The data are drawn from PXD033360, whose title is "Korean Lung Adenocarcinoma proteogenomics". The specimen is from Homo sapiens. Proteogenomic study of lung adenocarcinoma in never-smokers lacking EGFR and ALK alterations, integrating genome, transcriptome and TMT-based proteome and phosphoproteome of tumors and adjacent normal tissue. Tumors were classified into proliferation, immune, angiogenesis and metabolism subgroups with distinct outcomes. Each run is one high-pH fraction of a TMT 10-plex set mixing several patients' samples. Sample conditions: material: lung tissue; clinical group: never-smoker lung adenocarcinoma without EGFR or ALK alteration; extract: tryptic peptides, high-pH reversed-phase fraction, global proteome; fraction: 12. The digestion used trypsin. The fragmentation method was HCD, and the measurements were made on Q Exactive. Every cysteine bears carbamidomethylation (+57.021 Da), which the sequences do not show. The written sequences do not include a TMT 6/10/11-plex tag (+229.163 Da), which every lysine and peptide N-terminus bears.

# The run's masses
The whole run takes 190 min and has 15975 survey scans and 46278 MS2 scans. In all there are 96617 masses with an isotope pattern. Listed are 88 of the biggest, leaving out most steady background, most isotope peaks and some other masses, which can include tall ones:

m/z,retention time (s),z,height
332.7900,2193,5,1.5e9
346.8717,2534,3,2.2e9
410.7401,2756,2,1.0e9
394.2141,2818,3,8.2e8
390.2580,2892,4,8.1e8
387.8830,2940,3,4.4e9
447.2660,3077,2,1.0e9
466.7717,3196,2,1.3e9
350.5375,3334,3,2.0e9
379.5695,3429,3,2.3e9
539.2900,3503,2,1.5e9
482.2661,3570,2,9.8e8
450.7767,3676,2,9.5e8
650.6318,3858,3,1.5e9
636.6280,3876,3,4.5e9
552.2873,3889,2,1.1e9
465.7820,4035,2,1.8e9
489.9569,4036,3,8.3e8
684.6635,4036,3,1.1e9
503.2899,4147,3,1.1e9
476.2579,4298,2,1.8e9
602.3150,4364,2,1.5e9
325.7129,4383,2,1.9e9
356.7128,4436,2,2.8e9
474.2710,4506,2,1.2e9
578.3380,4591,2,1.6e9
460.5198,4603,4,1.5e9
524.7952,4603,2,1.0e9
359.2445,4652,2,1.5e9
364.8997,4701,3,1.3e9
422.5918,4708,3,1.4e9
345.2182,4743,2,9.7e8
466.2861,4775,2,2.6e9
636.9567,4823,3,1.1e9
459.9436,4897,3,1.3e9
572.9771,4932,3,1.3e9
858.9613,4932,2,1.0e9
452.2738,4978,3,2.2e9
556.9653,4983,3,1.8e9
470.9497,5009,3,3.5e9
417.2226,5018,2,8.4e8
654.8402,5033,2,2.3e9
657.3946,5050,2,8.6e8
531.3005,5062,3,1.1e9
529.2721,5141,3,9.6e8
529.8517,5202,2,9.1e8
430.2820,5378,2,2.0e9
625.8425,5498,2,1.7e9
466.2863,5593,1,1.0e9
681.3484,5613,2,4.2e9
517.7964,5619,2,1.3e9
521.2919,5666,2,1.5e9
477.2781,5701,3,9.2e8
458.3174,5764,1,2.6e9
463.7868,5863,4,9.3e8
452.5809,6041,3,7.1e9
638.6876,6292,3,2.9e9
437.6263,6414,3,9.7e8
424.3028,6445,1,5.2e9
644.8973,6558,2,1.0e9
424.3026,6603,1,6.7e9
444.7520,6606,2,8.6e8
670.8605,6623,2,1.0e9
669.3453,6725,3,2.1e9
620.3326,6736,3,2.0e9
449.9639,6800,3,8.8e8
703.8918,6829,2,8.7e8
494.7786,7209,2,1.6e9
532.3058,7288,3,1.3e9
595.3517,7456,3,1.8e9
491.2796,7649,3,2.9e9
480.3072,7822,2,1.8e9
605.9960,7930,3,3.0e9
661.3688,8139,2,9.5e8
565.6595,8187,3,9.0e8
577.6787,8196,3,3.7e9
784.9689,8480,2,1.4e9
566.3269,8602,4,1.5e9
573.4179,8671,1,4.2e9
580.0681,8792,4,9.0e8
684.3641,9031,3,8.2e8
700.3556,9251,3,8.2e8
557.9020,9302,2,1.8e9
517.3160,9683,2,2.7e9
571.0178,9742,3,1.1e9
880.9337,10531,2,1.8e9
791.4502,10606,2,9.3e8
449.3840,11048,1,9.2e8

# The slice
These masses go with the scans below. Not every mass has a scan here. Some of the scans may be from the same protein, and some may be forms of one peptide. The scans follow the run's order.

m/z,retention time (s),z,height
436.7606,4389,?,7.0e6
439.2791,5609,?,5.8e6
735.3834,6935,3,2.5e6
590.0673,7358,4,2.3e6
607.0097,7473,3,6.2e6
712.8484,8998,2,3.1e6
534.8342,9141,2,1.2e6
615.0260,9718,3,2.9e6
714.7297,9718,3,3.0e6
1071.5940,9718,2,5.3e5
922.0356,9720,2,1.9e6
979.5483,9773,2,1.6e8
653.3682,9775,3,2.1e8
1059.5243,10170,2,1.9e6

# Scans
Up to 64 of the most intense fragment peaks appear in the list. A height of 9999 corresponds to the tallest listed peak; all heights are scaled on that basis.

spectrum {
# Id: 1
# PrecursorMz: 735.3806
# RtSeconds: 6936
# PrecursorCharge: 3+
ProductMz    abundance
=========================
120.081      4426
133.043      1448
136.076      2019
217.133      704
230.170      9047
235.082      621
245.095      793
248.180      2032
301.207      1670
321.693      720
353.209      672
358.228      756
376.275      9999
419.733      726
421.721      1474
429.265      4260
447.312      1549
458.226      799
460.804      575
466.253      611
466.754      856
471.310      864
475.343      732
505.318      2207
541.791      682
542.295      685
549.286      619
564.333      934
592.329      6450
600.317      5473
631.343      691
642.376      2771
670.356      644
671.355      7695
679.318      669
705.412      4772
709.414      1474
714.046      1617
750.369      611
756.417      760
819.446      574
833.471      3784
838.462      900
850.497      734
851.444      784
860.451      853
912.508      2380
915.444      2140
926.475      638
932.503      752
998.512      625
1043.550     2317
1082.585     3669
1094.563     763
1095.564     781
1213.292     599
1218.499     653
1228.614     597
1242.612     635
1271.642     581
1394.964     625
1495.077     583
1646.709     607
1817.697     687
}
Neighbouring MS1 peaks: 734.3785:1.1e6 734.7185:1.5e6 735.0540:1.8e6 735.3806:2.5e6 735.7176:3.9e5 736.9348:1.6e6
Assignment: PSADAPM[Oxidation]FVMGVNHEK
ID confidence: 90%
Alternatives: PSADAP[Oxidation]MFVMGVNHEK, probability 5%
From: Glyceraldehyde-3-phosphate dehydrogenase (GAPDH, P04406)
Assignments (top candidate):
y1: 376.275
whole tag: 230.170
b5: 671.355
b4: 600.317
immonium F: 120.081
y3: 642.376
y6: 912.508
y7: 1043.550
y2: 505.318
b7: 915.444
precursor-CH4SO+++: 714.046
y5-NH3: 838.462
b7-CH4SO: 851.444
y4: 756.417
y5-NH3++: 419.733
y3++: 321.693
b8-CH4SO: 998.512
b10-CH4SO: 1228.614

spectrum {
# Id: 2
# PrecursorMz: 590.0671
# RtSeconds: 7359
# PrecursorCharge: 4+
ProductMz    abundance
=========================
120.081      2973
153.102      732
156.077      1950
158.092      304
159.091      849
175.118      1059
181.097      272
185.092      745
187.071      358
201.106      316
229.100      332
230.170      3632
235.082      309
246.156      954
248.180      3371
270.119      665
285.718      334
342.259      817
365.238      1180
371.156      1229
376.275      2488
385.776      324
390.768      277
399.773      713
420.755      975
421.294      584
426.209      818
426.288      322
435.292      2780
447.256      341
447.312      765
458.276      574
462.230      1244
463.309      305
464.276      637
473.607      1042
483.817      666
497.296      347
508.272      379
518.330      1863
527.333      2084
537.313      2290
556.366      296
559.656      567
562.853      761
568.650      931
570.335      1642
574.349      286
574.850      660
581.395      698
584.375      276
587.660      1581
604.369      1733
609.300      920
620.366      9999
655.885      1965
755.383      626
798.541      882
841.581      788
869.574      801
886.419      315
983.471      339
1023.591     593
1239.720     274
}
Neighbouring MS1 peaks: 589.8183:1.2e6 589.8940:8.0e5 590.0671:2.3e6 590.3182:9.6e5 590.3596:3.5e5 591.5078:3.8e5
Assignment: RVIISAPSADAPM[Oxidation]FVMGVNH
ID confidence: 55%
Alternatives: RVIISAPSADAPMFVM[Oxidation]GVNH, probability 30%; RVIISAPSADAP[Oxidation]MFVMGVNH, probability 5%
From: Glyceraldehyde-3-phosphate dehydrogenase (GAPDH, P04406)
Assignments (top candidate):
b10++: 620.366
whole tag: 230.170
immonium F: 120.081
b6++: 435.292
b8++: 527.333
b11++: 655.885
y1: 156.077
b8-H2O++: 518.330
PSAD internal: 371.156
b5: 798.541
y4: 426.209
b6: 869.574
a6: 841.581
b9++: 562.853
PS internal: 185.092
b5++: 399.773
b3-NH3: 581.395
b7++: 483.817
y2: 270.119
AD internal: 187.071
y9-CH4SO: 983.471
b6-H2O++: 426.288
y8-CH4SO: 886.419
b5-H2O++: 390.768
b10: 1239.720

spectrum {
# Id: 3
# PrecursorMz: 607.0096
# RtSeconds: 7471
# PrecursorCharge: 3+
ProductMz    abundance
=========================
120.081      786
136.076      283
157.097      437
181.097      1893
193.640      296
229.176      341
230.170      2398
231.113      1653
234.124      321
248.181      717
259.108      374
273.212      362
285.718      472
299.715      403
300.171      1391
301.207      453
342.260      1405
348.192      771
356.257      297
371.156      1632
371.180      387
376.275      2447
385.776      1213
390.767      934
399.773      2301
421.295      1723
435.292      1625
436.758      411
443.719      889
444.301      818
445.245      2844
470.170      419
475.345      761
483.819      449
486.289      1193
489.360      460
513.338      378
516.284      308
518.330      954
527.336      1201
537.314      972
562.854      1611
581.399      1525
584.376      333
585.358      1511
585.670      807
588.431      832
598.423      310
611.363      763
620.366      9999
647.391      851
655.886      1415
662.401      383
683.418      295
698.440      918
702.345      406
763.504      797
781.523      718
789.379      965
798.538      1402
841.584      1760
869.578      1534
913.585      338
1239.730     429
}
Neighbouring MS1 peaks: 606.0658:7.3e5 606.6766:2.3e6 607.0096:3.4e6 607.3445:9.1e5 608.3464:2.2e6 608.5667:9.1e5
Assignment: RVIISAPSADAPM[Oxidation]FV
ID confidence: 80%
Alternatives: RVIISAPSADAP[Oxidation]MFV, probability 10%
From: Glyceraldehyde-3-phosphate dehydrogenase (GAPDH, P04406)
Assignments (top candidate):
b10++: 620.366
y4-CH4SO: 445.245
whole tag: 230.170
b5++: 399.773
a6: 841.584
PSAD internal: 371.156
b6++: 435.292
b9++: 562.854
b6: 869.578
b3-NH3: 581.399
b11++: 655.886
b5: 798.538
b8++: 527.336
y8-CH4SO: 789.379
b8-H2O++: 518.330
b5-H2O++: 390.767
precursor-CH4SO+++: 585.670
immonium F: 120.081
y3-CH4SO: 348.192
b10-H2O++: 611.363
b7++: 483.819
b10: 1239.730
y7-CH4SO: 702.345
b3++: 299.715
b3: 598.423
y5-CH4SO: 516.284
b4++: 356.257
b1++: 193.640

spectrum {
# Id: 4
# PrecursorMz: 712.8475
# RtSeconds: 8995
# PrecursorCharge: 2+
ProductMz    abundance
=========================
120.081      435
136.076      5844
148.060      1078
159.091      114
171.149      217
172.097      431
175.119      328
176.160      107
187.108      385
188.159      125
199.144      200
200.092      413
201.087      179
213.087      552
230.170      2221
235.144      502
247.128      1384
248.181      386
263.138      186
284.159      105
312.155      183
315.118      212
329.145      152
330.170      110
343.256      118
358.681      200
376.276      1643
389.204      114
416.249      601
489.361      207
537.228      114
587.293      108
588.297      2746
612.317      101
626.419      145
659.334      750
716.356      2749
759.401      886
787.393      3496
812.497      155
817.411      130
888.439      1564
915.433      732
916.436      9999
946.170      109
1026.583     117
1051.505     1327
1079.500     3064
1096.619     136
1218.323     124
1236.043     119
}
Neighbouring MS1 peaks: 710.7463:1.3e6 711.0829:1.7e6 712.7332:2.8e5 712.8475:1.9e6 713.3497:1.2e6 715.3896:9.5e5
Assignment: WGDAGAEYVVE
ID confidence: 99%
From: Glyceraldehyde-3-phosphate dehydrogenase (GAPDH, P04406)
Assignments:
b7: 916.436
immonium Y: 136.076
b6: 787.393
b8: 1079.500
b5: 716.356
b3: 588.297
whole tag: 230.170
a7: 888.439
y2: 247.128
a8: 1051.505
y1: 148.060
a6: 759.401
b4: 659.334
b1: 416.249
YV-CO internal: 235.144
VV-CO internal: 171.149
VV internal: 199.144
YV internal: 263.138
AE internal: 201.087
AGAE internal: 329.145
immonium W: 159.091

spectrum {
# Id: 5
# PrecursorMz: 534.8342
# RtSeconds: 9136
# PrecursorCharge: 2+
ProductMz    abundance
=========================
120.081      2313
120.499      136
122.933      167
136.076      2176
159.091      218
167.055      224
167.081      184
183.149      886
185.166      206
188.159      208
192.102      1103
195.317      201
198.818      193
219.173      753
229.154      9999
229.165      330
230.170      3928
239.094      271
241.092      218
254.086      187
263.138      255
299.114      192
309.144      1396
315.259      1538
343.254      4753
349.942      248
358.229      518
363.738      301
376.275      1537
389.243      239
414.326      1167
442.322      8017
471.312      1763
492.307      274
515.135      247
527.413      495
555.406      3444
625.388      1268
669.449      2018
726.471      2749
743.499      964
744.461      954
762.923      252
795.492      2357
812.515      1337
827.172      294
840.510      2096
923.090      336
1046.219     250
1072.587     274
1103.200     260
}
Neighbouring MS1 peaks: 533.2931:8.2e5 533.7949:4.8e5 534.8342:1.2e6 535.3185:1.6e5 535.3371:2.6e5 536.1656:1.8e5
Assignment: LVINGNPI
ID confidence: 65%
Alternatives: LVLNGNPL, probability 30%
From: Glyceraldehyde-3-phosphate dehydrogenase (GAPDH, P04406) (or a close relative)
Assignments (top candidate):
y2: 229.154
b2: 442.322
b1: 343.254
whole tag: 230.170
b3: 555.406
b5: 726.471
b6: 840.510
b4: 669.449
a1: 315.259
a6: 812.515
a2: 414.326
a3: 527.413

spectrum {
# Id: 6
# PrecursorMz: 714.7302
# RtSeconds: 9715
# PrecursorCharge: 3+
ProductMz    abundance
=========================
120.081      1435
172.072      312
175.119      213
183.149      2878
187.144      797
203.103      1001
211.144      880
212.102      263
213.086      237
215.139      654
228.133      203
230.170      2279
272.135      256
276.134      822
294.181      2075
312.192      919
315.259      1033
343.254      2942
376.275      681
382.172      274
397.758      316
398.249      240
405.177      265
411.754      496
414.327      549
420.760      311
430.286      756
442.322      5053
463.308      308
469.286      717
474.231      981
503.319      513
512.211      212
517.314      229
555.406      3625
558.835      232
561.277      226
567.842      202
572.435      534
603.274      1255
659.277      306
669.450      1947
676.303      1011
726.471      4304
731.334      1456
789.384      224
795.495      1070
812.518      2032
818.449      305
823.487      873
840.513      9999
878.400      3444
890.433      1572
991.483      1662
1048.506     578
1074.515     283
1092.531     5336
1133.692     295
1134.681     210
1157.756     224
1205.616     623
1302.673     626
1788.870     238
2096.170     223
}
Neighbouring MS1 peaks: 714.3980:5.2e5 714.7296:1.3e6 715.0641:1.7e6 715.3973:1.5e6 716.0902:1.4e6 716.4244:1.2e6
Assignment: LVINGNPITIFQERDPS
ID confidence: 99%
From: Glyceraldehyde-3-phosphate dehydrogenase (GAPDH, P04406)
Assignments:
b6: 840.513
y9: 1092.531
b2: 442.322
b5: 726.471
b3: 555.406
y7: 878.400
b1: 343.254
PI-CO internal: 183.149
whole tag: 230.170
PIT-H2O internal: 294.181
a6: 812.518
b4: 669.450
y8: 991.483
y6: 731.334
immonium F: 120.081
y5: 603.274
a1: 315.259
y2: 203.103
y4: 474.231
PIT internal: 312.192
PI internal: 211.144
b6-NH3: 823.487
FQ internal: 276.134
IT-CO internal: 187.144
IT internal: 215.139
y11: 1302.673
y10: 1205.616
a2: 414.327
NG internal: 172.072
b9-H2O: 1133.692
y9-H2O: 1074.515
FQE internal: 405.177
NP internal: 212.102
RD internal: 272.135
DP internal: 213.086
FQER internal: 561.277
b9-NH3: 1134.681
IN internal: 228.133

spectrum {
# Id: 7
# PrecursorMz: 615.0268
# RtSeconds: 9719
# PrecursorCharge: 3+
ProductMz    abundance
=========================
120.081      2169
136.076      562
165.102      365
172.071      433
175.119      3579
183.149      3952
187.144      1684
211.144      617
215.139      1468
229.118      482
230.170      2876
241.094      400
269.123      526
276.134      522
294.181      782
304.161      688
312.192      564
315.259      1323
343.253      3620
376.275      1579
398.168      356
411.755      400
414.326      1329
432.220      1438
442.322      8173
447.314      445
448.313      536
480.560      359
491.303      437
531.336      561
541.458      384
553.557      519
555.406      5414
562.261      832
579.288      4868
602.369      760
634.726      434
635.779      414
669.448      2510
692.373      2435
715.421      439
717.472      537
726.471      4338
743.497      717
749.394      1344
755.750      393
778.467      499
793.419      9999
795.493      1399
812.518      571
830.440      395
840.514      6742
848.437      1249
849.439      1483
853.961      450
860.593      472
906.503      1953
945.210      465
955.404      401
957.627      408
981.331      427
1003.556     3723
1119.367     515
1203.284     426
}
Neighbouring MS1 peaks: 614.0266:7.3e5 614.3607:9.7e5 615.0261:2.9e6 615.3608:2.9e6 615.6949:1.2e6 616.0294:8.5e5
Relative to scan 6, this peptide measures about 299.11 Da lighter. Recurring here: scan 6's b1, b2, b3, b4, b5 and b6. Moved by the same mass: that scan's y4 to 175.119 (y1 here), y5 to 304.161 (y2 here), y6 to 432.220 (y3 here), y7 to 579.288 (y4 here), y8 to 692.373 (y5 here).
Assignment: LVINGNPITIFQER
ID confidence: 99%
From: Glyceraldehyde-3-phosphate dehydrogenase (GAPDH, P04406)
Assignments:
y6: 793.419
b2: 442.322
b6: 840.514
b3: 555.406
y4: 579.288
b5: 726.471
PI-CO internal: 183.149
y8: 1003.556
b1: 343.253
y1: 175.119
whole tag: 230.170
b4: 669.448
y5: 692.373
immonium F: 120.081
y7: 906.503
IT-CO internal: 187.144
IT internal: 215.139
y3: 432.220
a2: 414.326
a1: 315.259
y4-NH3: 562.261
PIT-H2O internal: 294.181
y2: 304.161
PI internal: 211.144
a6: 812.518
PIT internal: 312.192
GNP internal: 269.123
FQ internal: 276.134
NG internal: 172.071

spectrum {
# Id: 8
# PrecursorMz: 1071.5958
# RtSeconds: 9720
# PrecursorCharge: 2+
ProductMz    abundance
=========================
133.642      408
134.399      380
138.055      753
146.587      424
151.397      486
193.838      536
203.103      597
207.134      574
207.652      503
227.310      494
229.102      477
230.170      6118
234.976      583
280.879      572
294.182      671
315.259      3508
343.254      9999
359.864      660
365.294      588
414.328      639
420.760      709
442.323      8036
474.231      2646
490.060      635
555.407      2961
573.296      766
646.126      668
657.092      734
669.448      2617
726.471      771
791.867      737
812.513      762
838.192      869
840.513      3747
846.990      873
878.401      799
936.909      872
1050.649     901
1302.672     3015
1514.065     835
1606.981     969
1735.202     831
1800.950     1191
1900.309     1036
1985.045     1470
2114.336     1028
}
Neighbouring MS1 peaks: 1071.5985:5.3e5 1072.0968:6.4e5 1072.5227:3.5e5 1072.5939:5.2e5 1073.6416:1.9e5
Same neutral mass as scan 6, at another charge and at about the same time. Recurring here: scan 6's b3, b4, b5, b6, y2, y4, y7 and y11.
Assignment: LVINGNPITIFQERDPS
ID confidence: 99%
From: Glyceraldehyde-3-phosphate dehydrogenase (GAPDH, P04406)
Assignments:
b1: 343.254
b2: 442.323
whole tag: 230.170
b6: 840.513
a1: 315.259
y11: 1302.672
b3: 555.407
y4: 474.231
b4: 669.448
b8: 1050.649
y7: 878.401
b5: 726.471
a6: 812.513
a2: 414.328
y2: 203.103

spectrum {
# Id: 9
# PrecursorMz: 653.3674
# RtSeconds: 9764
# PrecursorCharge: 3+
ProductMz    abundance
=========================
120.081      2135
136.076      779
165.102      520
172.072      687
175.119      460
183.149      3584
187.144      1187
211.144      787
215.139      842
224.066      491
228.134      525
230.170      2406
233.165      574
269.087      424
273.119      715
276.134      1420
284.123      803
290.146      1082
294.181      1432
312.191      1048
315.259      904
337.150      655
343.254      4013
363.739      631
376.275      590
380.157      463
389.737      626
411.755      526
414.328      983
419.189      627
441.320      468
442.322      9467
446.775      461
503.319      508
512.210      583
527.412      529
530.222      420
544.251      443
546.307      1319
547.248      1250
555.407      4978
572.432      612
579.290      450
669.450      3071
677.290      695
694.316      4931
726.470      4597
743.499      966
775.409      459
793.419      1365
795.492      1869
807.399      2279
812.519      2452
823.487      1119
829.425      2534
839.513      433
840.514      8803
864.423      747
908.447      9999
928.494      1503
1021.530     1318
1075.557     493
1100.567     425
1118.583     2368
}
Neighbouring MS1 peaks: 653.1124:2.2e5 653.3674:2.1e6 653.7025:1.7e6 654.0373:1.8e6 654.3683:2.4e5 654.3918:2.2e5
Against scan 7, this peptide measures about 115.02 Da heavier. Shared peaks include scan 7's b1, b2, b3, b4, b5 and b6. Moved by the same mass: that scan's y1 to 290.146 (y2 here), y2 to 419.189 (y3 here), y3 to 547.248 (y4 here), y4 to 694.316 (y5 here), y5 to 807.399 (y6 here).
Assignment: LVINGNPITIFQERD
ID confidence: 99%
From: Glyceraldehyde-3-phosphate dehydrogenase (GAPDH, P04406)
Assignments:
y7: 908.447
b2: 442.322
b6: 840.514
b3: 555.407
y5: 694.316
b5: 726.470
b1: 343.254
PI-CO internal: 183.149
b4: 669.450
a6: 812.519
whole tag: 230.170
y9: 1118.583
y6: 807.399
immonium F: 120.081
PIT-H2O internal: 294.181
FQ internal: 276.134
y8: 1021.530
y4: 547.248
IT-CO internal: 187.144
b6-NH3: 823.487
y2: 290.146
PIT internal: 312.191
a2: 414.328
a1: 315.259
IT internal: 215.139
PI internal: 211.144
y2-NH3: 273.119
y5-NH3: 677.290
NG internal: 172.072
y3: 419.189
a3: 527.412
IN internal: 228.134
y9-H2O: 1100.567
y4-NH3: 530.222

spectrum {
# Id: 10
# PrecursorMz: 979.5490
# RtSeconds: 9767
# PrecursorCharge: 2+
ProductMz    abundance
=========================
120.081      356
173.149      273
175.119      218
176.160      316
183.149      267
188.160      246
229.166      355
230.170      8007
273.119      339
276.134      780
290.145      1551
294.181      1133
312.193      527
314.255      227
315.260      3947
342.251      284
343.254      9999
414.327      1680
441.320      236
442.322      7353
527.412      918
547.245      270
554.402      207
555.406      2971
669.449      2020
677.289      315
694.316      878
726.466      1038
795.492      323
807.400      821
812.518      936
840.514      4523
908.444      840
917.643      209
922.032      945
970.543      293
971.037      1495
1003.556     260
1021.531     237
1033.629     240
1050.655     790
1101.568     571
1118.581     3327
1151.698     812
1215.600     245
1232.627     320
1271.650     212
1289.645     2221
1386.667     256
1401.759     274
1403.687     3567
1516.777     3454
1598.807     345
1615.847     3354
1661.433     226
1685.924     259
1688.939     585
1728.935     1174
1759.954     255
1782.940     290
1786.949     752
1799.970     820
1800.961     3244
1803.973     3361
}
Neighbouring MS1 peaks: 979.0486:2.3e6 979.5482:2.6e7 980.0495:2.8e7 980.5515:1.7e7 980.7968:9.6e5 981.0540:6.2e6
Same neutral mass as scan 9, at another charge and at about the same time. Shared peaks include that scan's b6, y2, y4, y5, y6, y7, y8 and y9.
Assignment: LVINGNPITIFQERD
ID confidence: 99%
From: Glyceraldehyde-3-phosphate dehydrogenase (GAPDH, P04406)
Assignments:
b1: 343.254
whole tag: 230.170
b2: 442.322
b6: 840.514
a1: 315.260
y12: 1403.687
y13: 1516.777
y14: 1615.847
y9: 1118.581
b3: 555.406
y11: 1289.645
b4: 669.449
a2: 414.327
y2: 290.145
precursor-NH3++: 971.037
PIT-H2O internal: 294.181
b5: 726.466
a6: 812.518
a3: 527.412
y5: 694.316
y7: 908.444
y6: 807.400
b9: 1151.698
b8: 1050.655
FQ internal: 276.134
y9-NH3: 1101.568
PIT internal: 312.193
immonium F: 120.081
y14-NH3: 1598.807
y2-NH3: 273.119
y10: 1232.627
y5-NH3: 677.289
precursor-H2O++: 970.543
y4: 547.245
y12-NH3: 1386.667
y10-NH3: 1215.600
b8-NH3: 1033.629
y8: 1021.531

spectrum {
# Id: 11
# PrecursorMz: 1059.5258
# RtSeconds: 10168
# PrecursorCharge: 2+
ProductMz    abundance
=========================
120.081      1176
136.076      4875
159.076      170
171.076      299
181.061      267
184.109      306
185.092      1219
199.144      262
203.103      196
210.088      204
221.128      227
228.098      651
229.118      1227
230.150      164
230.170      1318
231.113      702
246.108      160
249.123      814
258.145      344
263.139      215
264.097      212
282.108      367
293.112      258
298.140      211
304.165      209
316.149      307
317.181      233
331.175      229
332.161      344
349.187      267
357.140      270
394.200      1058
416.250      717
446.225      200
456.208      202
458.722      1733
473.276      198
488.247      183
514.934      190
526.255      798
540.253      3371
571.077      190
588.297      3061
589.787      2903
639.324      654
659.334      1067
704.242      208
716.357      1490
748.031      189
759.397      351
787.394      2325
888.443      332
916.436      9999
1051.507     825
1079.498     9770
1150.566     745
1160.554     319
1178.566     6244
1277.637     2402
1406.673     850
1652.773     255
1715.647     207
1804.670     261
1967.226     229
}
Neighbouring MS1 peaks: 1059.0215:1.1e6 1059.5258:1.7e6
Compared with scan 4, this peptide measures about 693.36 Da heavier. Recurring here: scan 4's b1, b3, b4, b5, b6, b7 and b8.
Assignment: WGDAGAEYVVESTGVFTT
ID confidence: 90%
From: Glyceraldehyde-3-phosphate dehydrogenase (GAPDH, P04406)
Assignments:
b7: 916.436
b8: 1079.498
b9: 1178.566
immonium Y: 136.076
b3: 588.297
b10: 1277.637
b6: 787.394
b5: 716.357
whole tag: 230.170
VE internal: 229.118
immonium F: 120.081
b4: 659.334
b11: 1406.673
a8: 1051.507
FT internal: 249.123
a9: 1150.566
b1: 416.250
FT-H2O internal: 231.113
STG-H2O internal: 228.098
a6: 759.397
TGV internal: 258.145
a7: 888.443
b9-H2O: 1160.554
VES internal: 316.149
VV internal: 199.144
EY internal: 293.112
FT-CO internal: 221.128
YV internal: 263.139
VES-H2O internal: 298.140
GVF internal: 304.165
b2: 473.276
y2-H2O: 203.103
TG internal: 159.076
STG internal: 246.108

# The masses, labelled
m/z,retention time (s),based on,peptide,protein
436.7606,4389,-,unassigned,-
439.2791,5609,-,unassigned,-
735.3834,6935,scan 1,PSADAPM[Oxidation]FVMGVNHEK (site uncertain),GAPDH
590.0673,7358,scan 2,RVIISAPSADAPM[Oxidation]FVMGVNH (site uncertain),GAPDH
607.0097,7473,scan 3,RVIISAPSADAPM[Oxidation]FV (site uncertain),GAPDH
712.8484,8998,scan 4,WGDAGAEYVVE,GAPDH
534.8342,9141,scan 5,LVINGNPI (I or L uncertain),GAPDH (or a close relative)
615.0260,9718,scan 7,LVINGNPITIFQER,GAPDH
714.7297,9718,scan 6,LVINGNPITIFQERDPS,GAPDH
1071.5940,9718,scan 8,LVINGNPITIFQERDPS,GAPDH
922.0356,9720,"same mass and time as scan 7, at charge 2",LVINGNPITIFQER,GAPDH
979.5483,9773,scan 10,LVINGNPITIFQERD,GAPDH
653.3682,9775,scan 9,LVINGNPITIFQERD,GAPDH
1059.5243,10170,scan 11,WGDAGAEYVVESTGVFTT,GAPDH

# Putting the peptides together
- Scans 1, 2, 3, 4, 5, 6, 7, 8, 9, 10 and 11: 9 peptides of Glyceraldehyde-3-phosphate dehydrogenase (GAPDH, P04406). These scans cover residues 67-83, 87-104 and 118-139 of its 335 residues. 1 of the peptides could also come from a close relative.